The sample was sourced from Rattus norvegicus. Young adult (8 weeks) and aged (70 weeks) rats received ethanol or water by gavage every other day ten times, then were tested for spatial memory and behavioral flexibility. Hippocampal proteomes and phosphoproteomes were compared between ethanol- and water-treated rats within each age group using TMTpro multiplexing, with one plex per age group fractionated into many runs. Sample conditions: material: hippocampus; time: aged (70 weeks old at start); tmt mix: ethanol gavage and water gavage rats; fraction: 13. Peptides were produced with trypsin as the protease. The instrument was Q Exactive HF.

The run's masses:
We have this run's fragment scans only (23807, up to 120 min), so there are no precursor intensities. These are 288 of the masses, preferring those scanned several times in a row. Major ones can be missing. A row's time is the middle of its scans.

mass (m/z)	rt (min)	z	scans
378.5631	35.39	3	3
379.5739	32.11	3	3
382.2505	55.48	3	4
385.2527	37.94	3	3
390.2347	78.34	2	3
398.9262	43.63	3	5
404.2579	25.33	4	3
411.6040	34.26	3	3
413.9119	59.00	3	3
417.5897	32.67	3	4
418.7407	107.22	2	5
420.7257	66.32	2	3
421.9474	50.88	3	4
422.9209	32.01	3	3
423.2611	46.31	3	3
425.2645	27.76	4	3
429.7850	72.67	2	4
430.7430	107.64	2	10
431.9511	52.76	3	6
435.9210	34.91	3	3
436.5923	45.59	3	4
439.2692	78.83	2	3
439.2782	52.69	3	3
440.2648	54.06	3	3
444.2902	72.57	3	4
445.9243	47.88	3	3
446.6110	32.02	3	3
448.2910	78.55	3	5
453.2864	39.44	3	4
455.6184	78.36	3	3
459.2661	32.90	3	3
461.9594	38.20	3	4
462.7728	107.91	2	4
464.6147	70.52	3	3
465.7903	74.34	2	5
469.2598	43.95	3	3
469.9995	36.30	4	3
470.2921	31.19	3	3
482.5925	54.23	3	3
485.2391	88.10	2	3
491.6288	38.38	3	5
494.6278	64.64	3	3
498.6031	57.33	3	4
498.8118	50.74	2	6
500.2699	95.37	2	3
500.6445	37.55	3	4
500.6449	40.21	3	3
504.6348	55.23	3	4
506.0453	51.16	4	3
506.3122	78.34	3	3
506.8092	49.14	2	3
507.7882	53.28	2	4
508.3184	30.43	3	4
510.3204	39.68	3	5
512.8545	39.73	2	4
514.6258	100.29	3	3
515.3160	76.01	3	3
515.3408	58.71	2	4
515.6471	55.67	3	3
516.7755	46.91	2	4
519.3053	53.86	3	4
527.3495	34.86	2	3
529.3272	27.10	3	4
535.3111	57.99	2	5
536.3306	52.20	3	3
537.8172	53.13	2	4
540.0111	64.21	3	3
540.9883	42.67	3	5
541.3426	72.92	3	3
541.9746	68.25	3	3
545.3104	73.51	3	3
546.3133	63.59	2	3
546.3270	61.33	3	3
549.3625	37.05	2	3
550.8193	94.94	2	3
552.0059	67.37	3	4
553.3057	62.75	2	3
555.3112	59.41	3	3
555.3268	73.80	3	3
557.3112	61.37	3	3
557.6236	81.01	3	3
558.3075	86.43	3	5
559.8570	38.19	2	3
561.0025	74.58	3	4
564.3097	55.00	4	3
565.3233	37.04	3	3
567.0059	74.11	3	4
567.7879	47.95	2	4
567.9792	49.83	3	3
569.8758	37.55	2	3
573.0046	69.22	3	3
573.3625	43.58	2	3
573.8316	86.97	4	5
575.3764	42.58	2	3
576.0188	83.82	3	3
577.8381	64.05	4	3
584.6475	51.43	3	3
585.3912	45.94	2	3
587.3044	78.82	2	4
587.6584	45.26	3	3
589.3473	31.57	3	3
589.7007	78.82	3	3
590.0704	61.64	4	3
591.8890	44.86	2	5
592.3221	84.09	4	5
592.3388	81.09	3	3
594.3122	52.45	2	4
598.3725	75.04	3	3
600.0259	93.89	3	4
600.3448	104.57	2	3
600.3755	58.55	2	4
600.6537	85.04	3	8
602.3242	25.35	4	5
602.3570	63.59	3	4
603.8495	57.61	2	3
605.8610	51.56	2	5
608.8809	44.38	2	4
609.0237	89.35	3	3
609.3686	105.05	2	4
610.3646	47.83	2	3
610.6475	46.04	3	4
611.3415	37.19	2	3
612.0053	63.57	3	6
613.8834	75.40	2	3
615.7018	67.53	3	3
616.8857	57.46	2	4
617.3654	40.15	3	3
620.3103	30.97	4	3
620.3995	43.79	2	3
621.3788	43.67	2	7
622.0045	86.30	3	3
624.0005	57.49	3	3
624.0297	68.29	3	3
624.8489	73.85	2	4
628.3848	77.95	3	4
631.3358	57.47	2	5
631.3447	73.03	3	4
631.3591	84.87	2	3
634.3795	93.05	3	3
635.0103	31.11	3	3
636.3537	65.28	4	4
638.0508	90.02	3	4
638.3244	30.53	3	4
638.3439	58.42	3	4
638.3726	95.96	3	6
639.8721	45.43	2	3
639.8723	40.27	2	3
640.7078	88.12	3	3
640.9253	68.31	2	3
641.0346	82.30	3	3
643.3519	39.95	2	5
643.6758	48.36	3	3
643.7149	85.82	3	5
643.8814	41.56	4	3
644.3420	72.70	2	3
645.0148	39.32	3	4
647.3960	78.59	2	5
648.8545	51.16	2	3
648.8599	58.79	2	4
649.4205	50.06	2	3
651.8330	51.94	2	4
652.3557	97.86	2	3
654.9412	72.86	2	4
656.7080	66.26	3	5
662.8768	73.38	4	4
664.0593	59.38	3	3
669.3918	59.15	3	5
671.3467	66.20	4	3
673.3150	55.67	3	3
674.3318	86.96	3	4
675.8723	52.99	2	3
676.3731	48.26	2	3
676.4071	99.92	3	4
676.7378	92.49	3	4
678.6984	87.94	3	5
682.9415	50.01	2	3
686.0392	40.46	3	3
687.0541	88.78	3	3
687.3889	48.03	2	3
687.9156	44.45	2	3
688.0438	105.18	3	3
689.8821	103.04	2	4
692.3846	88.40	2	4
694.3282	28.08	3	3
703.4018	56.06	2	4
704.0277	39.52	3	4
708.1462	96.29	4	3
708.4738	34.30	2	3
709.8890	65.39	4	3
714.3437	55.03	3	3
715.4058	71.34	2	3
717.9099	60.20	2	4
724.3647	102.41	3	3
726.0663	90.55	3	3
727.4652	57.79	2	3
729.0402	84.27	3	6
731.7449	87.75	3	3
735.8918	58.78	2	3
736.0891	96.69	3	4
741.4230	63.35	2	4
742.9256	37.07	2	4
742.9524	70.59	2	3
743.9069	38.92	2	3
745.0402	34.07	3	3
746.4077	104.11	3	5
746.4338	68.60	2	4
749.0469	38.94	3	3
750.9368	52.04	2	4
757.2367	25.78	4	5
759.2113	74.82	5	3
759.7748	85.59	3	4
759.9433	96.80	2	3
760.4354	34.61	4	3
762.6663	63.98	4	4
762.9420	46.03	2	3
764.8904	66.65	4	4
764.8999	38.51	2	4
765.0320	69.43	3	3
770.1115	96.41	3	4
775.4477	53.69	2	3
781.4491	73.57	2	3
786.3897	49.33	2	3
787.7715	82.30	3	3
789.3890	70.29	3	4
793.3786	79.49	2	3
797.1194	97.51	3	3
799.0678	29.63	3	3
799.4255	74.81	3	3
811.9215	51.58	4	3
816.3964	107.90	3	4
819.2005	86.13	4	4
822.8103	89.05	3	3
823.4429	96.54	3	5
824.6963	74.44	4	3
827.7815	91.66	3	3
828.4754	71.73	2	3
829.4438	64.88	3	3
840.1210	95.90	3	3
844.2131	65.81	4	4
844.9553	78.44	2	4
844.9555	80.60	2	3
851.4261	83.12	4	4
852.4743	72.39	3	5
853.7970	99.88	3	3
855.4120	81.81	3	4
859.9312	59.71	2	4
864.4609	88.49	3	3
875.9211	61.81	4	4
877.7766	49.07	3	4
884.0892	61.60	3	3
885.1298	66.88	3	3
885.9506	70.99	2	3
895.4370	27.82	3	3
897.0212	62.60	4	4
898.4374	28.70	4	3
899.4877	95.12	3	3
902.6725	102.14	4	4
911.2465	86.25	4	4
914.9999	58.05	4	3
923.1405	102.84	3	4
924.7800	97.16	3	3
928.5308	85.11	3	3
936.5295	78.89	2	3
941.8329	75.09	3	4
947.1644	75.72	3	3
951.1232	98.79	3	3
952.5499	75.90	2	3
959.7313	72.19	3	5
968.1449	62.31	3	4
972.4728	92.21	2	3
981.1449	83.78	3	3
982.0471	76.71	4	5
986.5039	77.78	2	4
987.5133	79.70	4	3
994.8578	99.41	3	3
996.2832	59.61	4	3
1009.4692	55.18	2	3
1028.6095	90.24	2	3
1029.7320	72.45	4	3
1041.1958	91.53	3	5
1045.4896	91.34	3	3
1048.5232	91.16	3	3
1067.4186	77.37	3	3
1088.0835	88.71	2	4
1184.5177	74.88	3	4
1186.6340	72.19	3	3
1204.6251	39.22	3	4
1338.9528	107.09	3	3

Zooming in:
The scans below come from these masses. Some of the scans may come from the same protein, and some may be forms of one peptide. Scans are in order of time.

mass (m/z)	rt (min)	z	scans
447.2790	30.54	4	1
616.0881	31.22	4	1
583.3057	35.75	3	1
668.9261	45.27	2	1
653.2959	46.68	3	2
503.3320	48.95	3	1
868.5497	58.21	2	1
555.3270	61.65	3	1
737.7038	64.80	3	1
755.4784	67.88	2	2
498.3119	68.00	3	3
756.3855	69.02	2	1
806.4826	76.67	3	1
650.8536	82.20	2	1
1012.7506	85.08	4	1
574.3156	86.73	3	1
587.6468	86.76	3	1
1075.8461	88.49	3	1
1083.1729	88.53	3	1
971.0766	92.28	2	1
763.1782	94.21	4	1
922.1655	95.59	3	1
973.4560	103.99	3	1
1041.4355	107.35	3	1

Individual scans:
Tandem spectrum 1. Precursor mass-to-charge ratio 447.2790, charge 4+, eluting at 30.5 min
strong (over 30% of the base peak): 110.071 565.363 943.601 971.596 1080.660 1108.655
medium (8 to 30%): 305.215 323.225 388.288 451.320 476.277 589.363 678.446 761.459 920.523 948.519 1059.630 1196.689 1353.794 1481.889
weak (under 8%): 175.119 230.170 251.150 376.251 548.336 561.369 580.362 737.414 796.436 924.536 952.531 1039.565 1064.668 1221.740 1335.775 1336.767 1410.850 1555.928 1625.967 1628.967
Peptide call: [TMTpro]-ATQRPLHINK[TMTpro] (confident)
Source protein: Voltage-dependent L-type calcium channel subunit alpha-1C (Cacna1c, P22002)
Peak annotations:
ion	m/z
imm H	110.071
internal LH	251.150
intact tag	305.215
b1	376.251
y1	451.320
y2-NH3	548.336
y2	565.363
y3	678.446
b4	761.459
a6	943.601
b6	971.596
a7	1080.660
b7	1108.655
b8	1221.740
b9	1335.775
y9	1410.850

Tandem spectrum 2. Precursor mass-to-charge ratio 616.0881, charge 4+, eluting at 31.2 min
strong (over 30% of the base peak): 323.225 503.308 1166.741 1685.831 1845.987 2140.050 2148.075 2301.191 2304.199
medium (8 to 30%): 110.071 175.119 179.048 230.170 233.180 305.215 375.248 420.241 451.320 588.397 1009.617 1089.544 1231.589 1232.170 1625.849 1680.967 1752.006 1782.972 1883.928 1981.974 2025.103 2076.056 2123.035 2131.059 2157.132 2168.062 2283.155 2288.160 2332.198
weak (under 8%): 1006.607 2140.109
Peptide call: unassigned

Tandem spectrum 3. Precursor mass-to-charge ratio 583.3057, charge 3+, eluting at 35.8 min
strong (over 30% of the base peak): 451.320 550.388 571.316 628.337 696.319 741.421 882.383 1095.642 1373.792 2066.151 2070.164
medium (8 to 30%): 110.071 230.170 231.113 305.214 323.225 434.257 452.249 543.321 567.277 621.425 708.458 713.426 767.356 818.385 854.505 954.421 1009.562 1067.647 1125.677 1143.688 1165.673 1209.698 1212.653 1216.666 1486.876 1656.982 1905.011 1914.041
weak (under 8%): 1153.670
Peptide call: [TMTpro]-M[Oxidation]DEADASSAVK[TMTpro] (confident)
Source protein: TAR DNA-binding protein 43 (Tardbp, A0A8I6GLU8)
Peak annotations:
ion	m/z
intact tag	305.214
y1	451.320
b1	452.249
y2	550.388
b2	567.277
y3	621.425
b3	696.319
y4	708.458
b4	767.356
b5-CH4SO	818.385
b5	882.383

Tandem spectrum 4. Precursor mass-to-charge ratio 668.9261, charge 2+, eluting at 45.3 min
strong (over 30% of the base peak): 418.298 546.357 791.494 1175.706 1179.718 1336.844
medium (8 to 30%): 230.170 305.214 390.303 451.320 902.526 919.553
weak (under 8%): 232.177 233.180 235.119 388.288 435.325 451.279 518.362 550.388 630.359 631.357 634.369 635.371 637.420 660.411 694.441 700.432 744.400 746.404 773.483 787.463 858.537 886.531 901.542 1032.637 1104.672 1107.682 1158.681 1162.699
Peptide call: [TMTpro]-LQPGSVK[TMTpro] (possible) / [TMTpro]-IQPGSVK[TMTpro] (possible)
Mass alone cannot separate the I and L versions.
Source protein: Complement C3 (C3, P01026) (or a close relative)
Peak annotations for the leading candidate:
ion	m/z
intact tag	305.214
a1	390.303
b1	418.298
y6-H2O²⁺	451.279
y1	451.320
a2	518.362
b2	546.357
y2	550.388
y3	637.420
precursor-NH3²⁺	660.411
y4	694.441
b4	700.432
y5-H2O	773.483
b5	787.463
y5	791.494
a6	858.537
b6	886.531
y6-H2O	901.542
y6-NH3	902.526
y6	919.553
precursor	1336.844

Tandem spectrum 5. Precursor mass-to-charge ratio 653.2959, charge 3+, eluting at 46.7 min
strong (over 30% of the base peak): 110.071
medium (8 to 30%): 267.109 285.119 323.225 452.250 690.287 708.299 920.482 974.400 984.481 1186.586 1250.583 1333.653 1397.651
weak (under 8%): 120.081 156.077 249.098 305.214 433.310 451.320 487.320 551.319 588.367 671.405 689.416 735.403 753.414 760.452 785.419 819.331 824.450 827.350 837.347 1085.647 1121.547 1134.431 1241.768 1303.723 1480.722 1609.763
Peptide call: [TMTpro]-M[Oxidation]VTTAC[Carbamidomethyl]HEFFEHE (confident)
Source protein: Protein S100-B (S100b, P04631)
Peak annotations:
ion	m/z
imm H	110.071
imm F	120.081
y2-H2O	267.109
y2	285.119
intact tag	305.214
b1	452.250
b2-CH4SO	487.320
b2	551.319
b3-CH4SO	588.367
b4-CH4SO	689.416
y5-H2O	690.287
y5	708.299
b4-H2O	735.403
b4	753.414
b5-CH4SO	760.452
y6-H2O	819.331
b5	824.450
y6	837.347
b6-CH4SO	920.482
y7	974.400
b6	984.481
b7	1121.547
y8	1134.431
b8-CH4SO	1186.586
b8	1250.583
b9-CH4SO	1333.653
b9	1397.651
b10-CH4SO	1480.722
b11-CH4SO	1609.763

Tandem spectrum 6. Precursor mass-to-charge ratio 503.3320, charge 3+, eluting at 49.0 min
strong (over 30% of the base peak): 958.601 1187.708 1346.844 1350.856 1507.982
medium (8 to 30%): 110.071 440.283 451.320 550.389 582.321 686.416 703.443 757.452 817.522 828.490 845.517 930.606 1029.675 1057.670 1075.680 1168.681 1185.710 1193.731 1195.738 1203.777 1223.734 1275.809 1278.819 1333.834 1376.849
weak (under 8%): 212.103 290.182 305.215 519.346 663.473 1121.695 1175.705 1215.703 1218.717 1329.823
Peptide call: [TMTpro]-RLEAALVK[TMTpro] (confident)
Source protein: Serine/arginine repetitive matrix 2 (Srrm2, A0A8I6A2Y2)
Peak annotations:
ion	m/z
intact tag	305.215
y1	451.320
y2	550.389
y3	663.473
b3-NH3	686.416
b3	703.443
b4-NH3	757.452
a5	817.522
b5-NH3	828.490
b5	845.517
a6	930.606
b6	958.601
a7	1029.675
b7	1057.670
precursor	1507.982

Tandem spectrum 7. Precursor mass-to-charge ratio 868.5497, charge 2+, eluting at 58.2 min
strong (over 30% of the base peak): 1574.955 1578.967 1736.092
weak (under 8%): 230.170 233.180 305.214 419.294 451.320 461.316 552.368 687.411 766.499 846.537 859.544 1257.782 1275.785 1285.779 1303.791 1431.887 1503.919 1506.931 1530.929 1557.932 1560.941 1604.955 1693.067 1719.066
Peptide call: [TMTpro]-RPELGITLTK[TMTpro] (probable)
Source protein: Glycogenin-1 (Gyg1, O08730)
Peak annotations:
ion	m/z
intact tag	305.214
y1	451.320
b1	461.316
y2	552.368
b3	687.411
y4	766.499
precursor-H2O²⁺	859.544
y9-H2O	1257.782
y9	1275.785
b9	1285.779
precursor	1736.092

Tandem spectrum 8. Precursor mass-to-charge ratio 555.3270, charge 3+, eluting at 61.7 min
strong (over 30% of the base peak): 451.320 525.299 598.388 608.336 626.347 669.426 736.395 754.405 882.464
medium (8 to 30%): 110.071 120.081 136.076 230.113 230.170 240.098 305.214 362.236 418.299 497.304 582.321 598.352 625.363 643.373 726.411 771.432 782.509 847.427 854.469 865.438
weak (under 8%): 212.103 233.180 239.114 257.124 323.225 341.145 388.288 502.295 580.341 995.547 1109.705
Peptide call: [TMTpro]-GYTQQLAFK[TMTpro] (confident)
Source protein: Complement C3 (C3, P01026)
Peak annotations:
ion	m/z
imm F	120.081
imm Y	136.076
internal TQ-H2O	212.103
internal TQ	230.113
internal QQ	257.124
intact tag	305.214
b1	362.236
y1	451.320
a2	497.304
b2	525.299
a3	598.352
y2	598.388
b3-H2O	608.336
b3	626.347
y3	669.426
a4	726.411
b4-H2O	736.395
b4	754.405
y4	782.509
a5	854.469
b5-NH3	865.438
b5	882.464
b6	995.547

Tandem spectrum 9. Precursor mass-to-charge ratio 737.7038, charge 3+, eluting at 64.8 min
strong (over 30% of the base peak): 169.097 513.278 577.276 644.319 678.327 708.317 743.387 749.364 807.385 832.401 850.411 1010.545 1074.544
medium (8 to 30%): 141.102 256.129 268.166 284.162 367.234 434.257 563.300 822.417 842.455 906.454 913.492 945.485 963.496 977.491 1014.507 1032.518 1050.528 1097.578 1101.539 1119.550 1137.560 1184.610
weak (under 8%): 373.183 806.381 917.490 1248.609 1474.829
Peptide call: [TMTpro]-EEDATLSSPAVVMPTM[Oxidation]GR (confident)
Source protein: Methylmalonate-semialdehyde/malonate-semialdehyde dehydrogenase [acylating], mitochondrial (Aldh6a1, Q02253)
Peak annotations:
ion	m/z
internal PA-CO	141.102
internal PA	169.097
internal SPA	256.129
internal PAV	268.166
internal PAVV	367.234
b1	434.257
y5-CH4SO	513.278
b2	563.300
y5	577.276
y6-CH4SO	644.319
b3	678.327
y6	708.317
y7-CH4SO	743.387
b4	749.364
y7	807.385
a5	822.417
b5-H2O	832.401
y8-CH4SO	842.455
b5	850.411
y8	906.454
y9-CH4SO	913.492
b6-H2O	945.485
b6	963.496
y9	977.491
y10-CH4SO	1010.545
b7-H2O	1032.518
b7	1050.528
y10	1074.544
y11-CH4SO	1097.578
b8-H2O	1119.550
b8	1137.560
y12-CH4SO	1184.610
y12	1248.609

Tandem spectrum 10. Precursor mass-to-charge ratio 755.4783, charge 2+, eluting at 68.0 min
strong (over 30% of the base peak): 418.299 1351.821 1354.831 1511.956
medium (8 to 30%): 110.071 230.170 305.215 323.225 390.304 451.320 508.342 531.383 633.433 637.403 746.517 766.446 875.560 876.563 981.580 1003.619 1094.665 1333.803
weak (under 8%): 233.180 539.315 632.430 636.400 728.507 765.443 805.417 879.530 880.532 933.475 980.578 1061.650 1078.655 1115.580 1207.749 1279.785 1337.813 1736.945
Peptide call: [TMTpro]-LITLEQGK[TMTpro] (confident)
Source protein: Methylmalonate-semialdehyde/malonate-semialdehyde dehydrogenase [acylating], mitochondrial (Aldh6a1, Q02253)
Peak annotations:
ion	m/z
intact tag	305.215
a1	390.304
b1	418.299
y1	451.320
y2	508.342
b2	531.383
b3	632.430
y3	636.400
y4	765.443

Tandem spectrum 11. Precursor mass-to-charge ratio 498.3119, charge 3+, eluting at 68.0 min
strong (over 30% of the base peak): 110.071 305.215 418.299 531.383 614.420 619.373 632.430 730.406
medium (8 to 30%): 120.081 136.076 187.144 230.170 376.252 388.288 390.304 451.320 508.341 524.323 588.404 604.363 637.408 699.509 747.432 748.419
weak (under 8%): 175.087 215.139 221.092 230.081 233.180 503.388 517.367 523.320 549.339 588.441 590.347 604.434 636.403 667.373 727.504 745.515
Against scan 10, the neutral mass is about 17.03 Da lighter. The peaks in common include scan 10's b1, b2, b3, y1 and y2. Moved by the same mass: scan 10's y3 to 619.373, y4 to 748.419.
Peptide call: [TMTpro]-LITLEQ[Ammonia-loss]GK[TMTpro] (possible)
Source protein: Methylmalonate-semialdehyde/malonate-semialdehyde dehydrogenase [acylating], mitochondrial (Aldh6a1, Q02253), if the peptide is right
Peak annotations:
ion	m/z
internal IT-CO	187.144
internal IT	215.139
intact tag	305.215
a1	390.304
b1	418.299
y1	451.320
a2	503.388
y2	508.341
b2	531.383
a3	604.434
b3-H2O	614.420
y3	619.373
b3	632.430
b4-H2O	727.504
y4-H2O	730.406
b4	745.515
y4	748.419

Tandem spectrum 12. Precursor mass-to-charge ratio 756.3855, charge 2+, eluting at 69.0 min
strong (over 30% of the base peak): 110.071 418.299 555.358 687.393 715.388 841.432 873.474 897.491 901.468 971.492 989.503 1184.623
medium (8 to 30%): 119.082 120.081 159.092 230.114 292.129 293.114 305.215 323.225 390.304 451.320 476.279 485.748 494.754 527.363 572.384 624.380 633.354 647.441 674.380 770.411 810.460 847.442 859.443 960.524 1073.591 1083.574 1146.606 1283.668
Peptide call: [TMTpro]-LHC[Carbamidomethyl]WSLTQY (probable)
Source protein: Glycogenin-1 (Gyg1, O08730)
Peak annotations:
ion	m/z
imm H	110.071
imm W	159.092
internal TQ	230.114
y2-H2O	292.129
y2-NH3	293.114
intact tag	305.215
a1	390.304
b1	418.299
b5-H2O²⁺	485.748
b5²⁺	494.754
a2	527.363
b2	555.358
a3	687.393
b3	715.388
a4	873.474
b4	901.468
b6-H2O	1083.574
b7-H2O	1184.623

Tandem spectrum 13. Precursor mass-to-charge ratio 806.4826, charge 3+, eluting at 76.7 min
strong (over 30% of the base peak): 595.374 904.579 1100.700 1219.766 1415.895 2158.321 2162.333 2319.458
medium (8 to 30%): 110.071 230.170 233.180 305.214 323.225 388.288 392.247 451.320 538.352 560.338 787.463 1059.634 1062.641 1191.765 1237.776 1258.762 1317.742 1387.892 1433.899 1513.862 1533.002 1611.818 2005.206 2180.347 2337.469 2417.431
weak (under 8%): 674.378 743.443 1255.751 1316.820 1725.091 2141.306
Peptide call: [TMTpro]-SVS[Phospho]NLK[TMTpro]PVPVIGSK[TMTpro] (probable)
Source protein: Saccharopine dehydrogenase-like oxidoreductase (Sccpdh, Q6AY30)
Peak annotations:
ion	m/z
intact tag	305.214
b1	392.247
y1	451.320
y2	538.352
b3-H3PO4	560.338
y3	595.374
b4-H3PO4	674.378
b5-H3PO4	787.463
y6	904.579
y8	1100.700
b6-H3PO4	1219.766
b7-H3PO4	1316.820
b6	1317.742
b8-H3PO4	1415.895
b8	1513.862
y9	1533.002
b11-H3PO4	1725.091
precursor	2417.431

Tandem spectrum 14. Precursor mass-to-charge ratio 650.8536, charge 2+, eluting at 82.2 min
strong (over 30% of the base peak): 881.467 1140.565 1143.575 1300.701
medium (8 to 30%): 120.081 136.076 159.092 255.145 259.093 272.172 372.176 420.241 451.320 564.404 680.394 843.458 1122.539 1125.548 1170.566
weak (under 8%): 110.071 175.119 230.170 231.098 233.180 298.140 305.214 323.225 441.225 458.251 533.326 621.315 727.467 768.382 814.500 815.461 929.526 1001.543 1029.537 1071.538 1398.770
Peptide call: [TMTpro]-DLFYWPR (confident)
Source protein: Prosaposin receptor GPR37 (Gpr37, Q9QYC6)
Peak annotations:
ion	m/z
imm F	120.081
imm Y	136.076
imm W	159.092
y1	175.119
y2-NH3	255.145
y2	272.172
intact tag	305.214
b1	420.241
y3-NH3	441.225
y3	458.251
b2	533.326
y4	621.315
b3	680.394
y5	768.382
a4	815.461
b4	843.458
y6	881.467
a5	1001.543
b5	1029.537
precursor	1300.701

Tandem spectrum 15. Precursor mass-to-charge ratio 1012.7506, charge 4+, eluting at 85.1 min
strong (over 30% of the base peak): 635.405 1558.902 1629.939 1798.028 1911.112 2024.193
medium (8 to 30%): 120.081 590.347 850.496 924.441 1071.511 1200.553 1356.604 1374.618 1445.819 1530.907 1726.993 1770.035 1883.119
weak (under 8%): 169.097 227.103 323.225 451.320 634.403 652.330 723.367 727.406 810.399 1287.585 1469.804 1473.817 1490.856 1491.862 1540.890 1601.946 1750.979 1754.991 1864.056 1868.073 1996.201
Peptide call: [TMTpro]-EMSASNFESSPEIEESPAVLSTLDQSQSQPSK[TMTpro] (probable)
Source protein: Serine/arginine repetitive matrix 2 (Srrm2, A0A8I6A2Y2)
Peak annotations:
ion	m/z
imm F	120.081
y1	451.320
y3	635.405
b3	652.330
b4	723.367
b5	810.399
y5	850.496
b6	924.441
b7	1071.511
b8	1200.553
b9	1287.585
b10-H2O	1356.604
b10	1374.618

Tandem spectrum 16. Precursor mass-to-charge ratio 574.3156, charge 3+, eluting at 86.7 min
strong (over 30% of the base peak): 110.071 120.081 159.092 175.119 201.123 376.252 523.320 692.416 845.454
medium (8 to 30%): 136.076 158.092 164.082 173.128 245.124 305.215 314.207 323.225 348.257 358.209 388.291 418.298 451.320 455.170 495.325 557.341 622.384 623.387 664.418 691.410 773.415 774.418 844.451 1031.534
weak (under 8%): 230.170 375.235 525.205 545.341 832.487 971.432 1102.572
Peptide call: [TMTpro]-AFPAWADTS[Dehydrated]ILSR (likely) / [TMTpro]-AFPAWADT[Dehydrated]SILSR (unlikely)
These differ only in where the modification sits.
Source protein: Methylmalonate-semialdehyde/malonate-semialdehyde dehydrogenase [acylating], mitochondrial (Aldh6a1, Q02253)
Peak annotations for the leading candidate:
ion	m/z
imm F	120.081
y1-NH3	158.092
imm W	159.092
internal LS-CO	173.128
y1	175.119
internal LS	201.123
y2-NH3	245.124
intact tag	305.215
internal ILS	314.207
a1	348.257
y3-NH3	358.209
y3	375.235
b1	376.252
a2	495.325
b2	523.320
y5	557.341
b4	691.410
y7	773.415
y8	844.451

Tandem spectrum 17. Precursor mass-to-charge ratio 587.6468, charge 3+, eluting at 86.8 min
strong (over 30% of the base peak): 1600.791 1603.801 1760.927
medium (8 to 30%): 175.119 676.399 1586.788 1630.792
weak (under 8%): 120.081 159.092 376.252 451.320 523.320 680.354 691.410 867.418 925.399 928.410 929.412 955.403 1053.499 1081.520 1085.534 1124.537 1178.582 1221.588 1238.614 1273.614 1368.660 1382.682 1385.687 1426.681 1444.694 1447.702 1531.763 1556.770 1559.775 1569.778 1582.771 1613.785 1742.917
Peptide call: [TMTpro]-AFPAWADTSILSR + a sodium ion in place of a proton (+21.982 Da) (site open) (probable)
Source protein: Methylmalonate-semialdehyde/malonate-semialdehyde dehydrogenase [acylating], mitochondrial (Aldh6a1, Q02253)
Peak annotations:
ion	m/z
imm F	120.081
imm W	159.092
y1	175.119
b1	376.252
b2	523.320
y6	676.399
b4	691.410
y8-NH3	867.418
y9-NH3	1053.499
b7	1085.534
y10-NH3	1124.537
y11-NH3	1221.588
y11	1238.614
b9	1273.614
y12-NH3	1368.660
y12	1385.687
precursor	1760.927

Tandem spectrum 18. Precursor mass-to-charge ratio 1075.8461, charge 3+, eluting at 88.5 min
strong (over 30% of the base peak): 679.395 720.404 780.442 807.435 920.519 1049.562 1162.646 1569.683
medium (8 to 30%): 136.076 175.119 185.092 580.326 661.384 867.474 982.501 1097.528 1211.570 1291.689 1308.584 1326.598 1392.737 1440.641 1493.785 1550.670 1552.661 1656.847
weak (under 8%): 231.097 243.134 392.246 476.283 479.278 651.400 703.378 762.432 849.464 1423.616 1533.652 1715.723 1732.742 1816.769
Peptide call: [TMTpro]-SSTVTSDDNDNEYTTELELSPFSTIR (confident)
Source protein: Prosaposin receptor GPR37 (Gpr37, Q9QYC6)
Peak annotations:
ion	m/z
imm Y	136.076
y1	175.119
internal SP	185.092
internal TE	231.097
internal EL	243.134
b1	392.246
y4	476.283
b2	479.278
b3	580.326
a4	651.400
b4-H2O	661.384
b4	679.395
y6-NH3	703.378
y6	720.404
b5-H2O	762.432
b5	780.442
y7	807.435
b6-H2O	849.464
b6	867.474
y8	920.519
b7	982.501
y9	1049.562
b8	1097.528
y10	1162.646
b9	1211.570
y11	1291.689
b10-H2O	1308.584
b10	1326.598
y12	1392.737
b11-NH3	1423.616
b11	1440.641
y13	1493.785
b12-NH3	1552.661
b12	1569.683
y14	1656.847
b13-NH3	1715.723
b13	1732.742
b14-NH3	1816.769

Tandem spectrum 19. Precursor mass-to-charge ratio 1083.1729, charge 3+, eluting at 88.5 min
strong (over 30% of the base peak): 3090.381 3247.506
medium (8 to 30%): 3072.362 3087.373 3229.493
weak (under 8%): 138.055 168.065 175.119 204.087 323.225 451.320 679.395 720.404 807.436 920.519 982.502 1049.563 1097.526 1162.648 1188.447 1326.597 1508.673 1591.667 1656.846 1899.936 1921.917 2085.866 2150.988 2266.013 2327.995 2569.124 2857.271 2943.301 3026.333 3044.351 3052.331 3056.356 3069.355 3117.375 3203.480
Peptide call: [TMTpro]-SSTVTSDDNDNEYTTELELSPFSTIR + a sodium ion in place of a proton (+21.982 Da) (site open) (possible)
Source protein: Prosaposin receptor GPR37 (Gpr37, Q9QYC6), if the peptide is right
Peak annotations:
ion	m/z
y1	175.119
b4	679.395
y6	720.404
y7	807.436
y8	920.519
b7	982.502
y9	1049.563
b8	1097.526
y10	1162.648
b12	1591.667
y14	1656.846
y16	1899.936
b16	2085.866
y18	2150.988
y19	2266.013
b18	2327.995
y22	2569.124
b24-NH3	2943.301
b25-NH3	3056.356
precursor	3247.506

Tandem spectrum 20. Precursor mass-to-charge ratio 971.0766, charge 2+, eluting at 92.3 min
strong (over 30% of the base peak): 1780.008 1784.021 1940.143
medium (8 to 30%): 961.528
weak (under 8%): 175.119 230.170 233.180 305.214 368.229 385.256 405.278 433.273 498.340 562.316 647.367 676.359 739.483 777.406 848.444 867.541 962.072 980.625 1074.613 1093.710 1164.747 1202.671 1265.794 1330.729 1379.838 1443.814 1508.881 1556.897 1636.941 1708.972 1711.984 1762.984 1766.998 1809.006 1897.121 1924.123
Peptide call: [TMTpro]-QENTAILQQLLPLR (confident)
Source protein: Neurolysin, mitochondrial (Nln, P42676)
Peak annotations:
ion	m/z
y1	175.119
intact tag	305.214
y3-NH3	368.229
y3	385.256
a1	405.278
b1	433.273
y4	498.340
b2	562.316
b3	676.359
y6	739.483
b4	777.406
b5	848.444
y7	867.541
b6	961.528
precursor-H2O²⁺	962.072
y8	980.625
b7	1074.613
y9	1093.710
y10	1164.747
b8	1202.671
y11	1265.794
b9	1330.729
y12	1379.838
b10	1443.814
y13	1508.881
b11	1556.897

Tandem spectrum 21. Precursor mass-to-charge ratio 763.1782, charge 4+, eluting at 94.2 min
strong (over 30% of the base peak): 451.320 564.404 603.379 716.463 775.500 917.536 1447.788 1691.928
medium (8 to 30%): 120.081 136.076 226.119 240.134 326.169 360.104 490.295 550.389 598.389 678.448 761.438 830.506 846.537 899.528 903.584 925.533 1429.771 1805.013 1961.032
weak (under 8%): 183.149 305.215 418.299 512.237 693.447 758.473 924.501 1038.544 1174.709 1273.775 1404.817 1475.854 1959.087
Peptide call: [TMTpro]-GQLINSPTFNAPAALFGEAAPQVK[TMTpro] (probable)
Source protein: Coiled-coil domain containing 120 (Ccdc120, D3ZAB5)
Peak annotations:
ion	m/z
imm F	120.081
internal PQ	226.119
internal APA	240.134
intact tag	305.215
y1	451.320
b2	490.295
y2	550.389
b3	603.379
y3	678.448
b4	716.463
y4-NH3	758.473
y4	775.500
b5	830.506
y5	846.537
b6-H2O	899.528
b6	917.536
b11-H2O	1429.771
b11	1447.788

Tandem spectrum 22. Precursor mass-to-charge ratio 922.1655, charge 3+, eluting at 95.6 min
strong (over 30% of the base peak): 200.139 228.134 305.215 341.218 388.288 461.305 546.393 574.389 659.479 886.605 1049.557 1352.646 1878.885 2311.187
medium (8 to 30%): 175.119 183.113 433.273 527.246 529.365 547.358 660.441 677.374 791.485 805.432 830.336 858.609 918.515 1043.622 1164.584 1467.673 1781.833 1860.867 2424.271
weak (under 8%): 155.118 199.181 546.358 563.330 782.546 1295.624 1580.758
Peptide call: NLILK[TMTpro]PGGSLDGMDMLQNFLQR (confident)
Source protein: Neurolysin, mitochondrial (Nln, P42676)
Peak annotations:
ion	m/z
y1	175.119
a2	200.139
b2	228.134
intact tag	305.215
b3	341.218
internal PGGSLD	527.246
internal LK[TMTpro]	546.393
y4	563.330
internal ILK[TMTpro]	659.479
y5	677.374
y6	805.432
a5	858.609
b5	886.605
y7	918.515
y8	1049.557
y9	1164.584
y10	1295.624
y11	1352.646
y12	1467.673
y13	1580.758
y16	1781.833
y17-H2O	1860.867
y17	1878.885
y18	2311.187
y19	2424.271

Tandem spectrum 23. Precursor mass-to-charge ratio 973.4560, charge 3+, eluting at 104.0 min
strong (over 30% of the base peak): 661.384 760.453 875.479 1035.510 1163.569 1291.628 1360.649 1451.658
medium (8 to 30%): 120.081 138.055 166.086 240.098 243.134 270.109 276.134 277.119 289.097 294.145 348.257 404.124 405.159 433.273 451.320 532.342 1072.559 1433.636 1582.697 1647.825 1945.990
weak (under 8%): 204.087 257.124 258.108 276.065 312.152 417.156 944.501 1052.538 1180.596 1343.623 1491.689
Peptide call: [TMTpro]-QVEVDC[Carbamidomethyl]QQC[Carbamidomethyl]MLEILDTAGTEQF (confident)
Source protein: Ras-related protein Rap-1A (Rap1a, P62836)
Peak annotations:
ion	m/z
imm F	120.081
y1	166.086
internal EQ-H2O	240.098
internal LE	243.134
internal QQ	257.124
internal EQ	258.108
internal DC[Carbamidomethyl]	276.065
y2-H2O	276.134
y2-NH3	277.119
internal C[Carbamidomethyl]Q	289.097
y2	294.145
internal DC[Carbamidomethyl]Q	404.124
internal C[Carbamidomethyl]ML	405.159
internal C[Carbamidomethyl]QQ	417.156
b1	433.273
b2	532.342
b3	661.384
b4	760.453
b5	875.479
b6	1035.510
b7	1163.569
b8	1291.628
b9-H2O	1433.636
b9	1451.658
b10	1582.697

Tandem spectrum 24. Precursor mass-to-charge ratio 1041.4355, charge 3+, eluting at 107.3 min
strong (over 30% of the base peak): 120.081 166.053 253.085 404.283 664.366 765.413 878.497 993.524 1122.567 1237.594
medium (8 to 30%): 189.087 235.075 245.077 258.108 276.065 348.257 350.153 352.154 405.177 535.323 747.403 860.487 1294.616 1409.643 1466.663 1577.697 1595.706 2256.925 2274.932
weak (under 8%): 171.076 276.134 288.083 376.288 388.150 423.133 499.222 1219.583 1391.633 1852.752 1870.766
Peptide call: [TMTpro]-VMETLDEDGDGEC[Carbamidomethyl]DFQEFMAFVSM[Oxidation] (confident)
Source protein: Protein S100-B (S100b, P04631)
Peak annotations:
ion	m/z
imm F	120.081
y1	166.053
y2-CH4SO	189.087
y2-H2O	235.075
internal DE	245.077
y2	253.085
internal QE	258.108
internal C[Carbamidomethyl]D	276.065
internal FQ	276.134
internal DGD	288.083
internal FMA	350.153
y3	352.154
a1	376.288
b1	404.283
internal FQE	405.177
internal C[Carbamidomethyl]DF	423.133
y4	499.222
b2	535.323
b3	664.366
b4-H2O	747.403
b4	765.413
b5-H2O	860.487
b5	878.497
b6	993.524
b7	1122.567
b8-H2O	1219.583
b8	1237.594
b9	1294.616
b10-H2O	1391.633
b10	1409.643
b11	1466.663
b12-H2O	1577.697
b12	1595.706
b14-H2O	1852.752
b14	1870.766
b17-H2O	2256.925
b17	2274.932

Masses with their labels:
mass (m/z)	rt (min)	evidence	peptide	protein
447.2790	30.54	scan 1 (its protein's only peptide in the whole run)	[TMTpro]-ATQRPLHINK[TMTpro]	Cacna1c (rests on one peptide)
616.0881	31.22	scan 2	not assigned	-
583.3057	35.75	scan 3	[TMTpro]-M[Oxidation]DEADASSAVK[TMTpro]	Tardbp
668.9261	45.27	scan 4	[TMTpro]-LQPGSVK[TMTpro] (I or L uncertain)	C3 (or a close relative)
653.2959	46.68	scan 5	[TMTpro]-M[Oxidation]VTTAC[Carbamidomethyl]HEFFEHE	S100b
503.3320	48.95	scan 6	[TMTpro]-RLEAALVK[TMTpro]	Srrm2
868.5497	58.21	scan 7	[TMTpro]-RPELGITLTK[TMTpro]	Gyg1
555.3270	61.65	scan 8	[TMTpro]-GYTQQLAFK[TMTpro]	C3
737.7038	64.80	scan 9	[TMTpro]-EEDATLSSPAVVMPTM[Oxidation]GR	Aldh6a1
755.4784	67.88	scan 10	[TMTpro]-LITLEQGK[TMTpro]	Aldh6a1
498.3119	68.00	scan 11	[TMTpro]-LITLEQ[Ammonia-loss]GK[TMTpro] (uncertain)	Aldh6a1, if the peptide is right
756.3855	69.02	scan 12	[TMTpro]-LHC[Carbamidomethyl]WSLTQY	Gyg1
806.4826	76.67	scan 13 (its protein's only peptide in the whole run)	[TMTpro]-SVS[Phospho]NLK[TMTpro]PVPVIGSK[TMTpro]	Sccpdh (rests on one peptide)
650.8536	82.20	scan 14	[TMTpro]-DLFYWPR	Gpr37
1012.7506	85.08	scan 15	[TMTpro]-EMSASNFESSPEIEESPAVLSTLDQSQSQPSK[TMTpro]	Srrm2
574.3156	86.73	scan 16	[TMTpro]-AFPAWADTS[Dehydrated]ILSR (site uncertain)	Aldh6a1
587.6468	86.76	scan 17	[TMTpro]-AFPAWADTSILSR, carrying a sodium ion in place of a proton (+21.982 Da) at an undetermined site	Aldh6a1
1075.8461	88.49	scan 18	[TMTpro]-SSTVTSDDNDNEYTTELELSPFSTIR	Gpr37
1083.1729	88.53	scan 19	[TMTpro]-SSTVTSDDNDNEYTTELELSPFSTIR with a sodium ion in place of a proton (+21.982 Da); the site is not settled (only a guess)	Gpr37, if the peptide is right
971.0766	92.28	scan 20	[TMTpro]-QENTAILQQLLPLR	Nln
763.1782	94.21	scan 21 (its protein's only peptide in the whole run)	[TMTpro]-GQLINSPTFNAPAALFGEAAPQVK[TMTpro]	Ccdc120 (rests on one peptide)
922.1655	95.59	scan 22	NLILK[TMTpro]PGGSLDGMDMLQNFLQR	Nln
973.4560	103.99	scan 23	[TMTpro]-QVEVDC[Carbamidomethyl]QQC[Carbamidomethyl]MLEILDTAGTEQF	Rap1a
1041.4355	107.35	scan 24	[TMTpro]-VMETLDEDGDGEC[Carbamidomethyl]DFQEFMAFVSM[Oxidation]	S100b

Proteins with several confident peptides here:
- Scans 4 and 8: 2 peptides of Complement C3 (C3, P01026). These scans cover residues 1052-1060 and 1472-1478 of its 1663 residues. 1 of the peptides could also come from a close relative.
- Scans 5 and 24: 2 peptides of Protein S100-B (S100b, P04631). These scans cover residues 57-92 of its 92 residues.
- Scans 6 and 15: 2 peptides of Serine/arginine repetitive matrix 2 (Srrm2, A0A8I6A2Y2). These scans cover residues 44-51 and 1223-1254 of its 2707 residues.
- Scans 7 and 12: 2 peptides of Glycogenin-1 (Gyg1, O08730). These scans cover residues 77-95 of its 333 residues.
- Scans 9, 10, 16 and 17: 3 peptides of Methylmalonate-semialdehyde/malonate-semialdehyde dehydrogenase [acylating], mitochondrial (Aldh6a1, Q02253). These scans cover residues 89-101, 122-129 and 518-535 of its 535 residues. Scan 11 may belong here too.
- Scans 14 and 18: 2 peptides of Prosaposin receptor GPR37 (Gpr37, Q9QYC6). These scans cover residues 175-181 and 565-590 of its 603 residues. Scan 19 may belong here too.
- Scans 20 and 22: 2 peptides of Neurolysin, mitochondrial (Nln, P42676). These scans cover residues 274-287 and 667-688 of its 704 residues.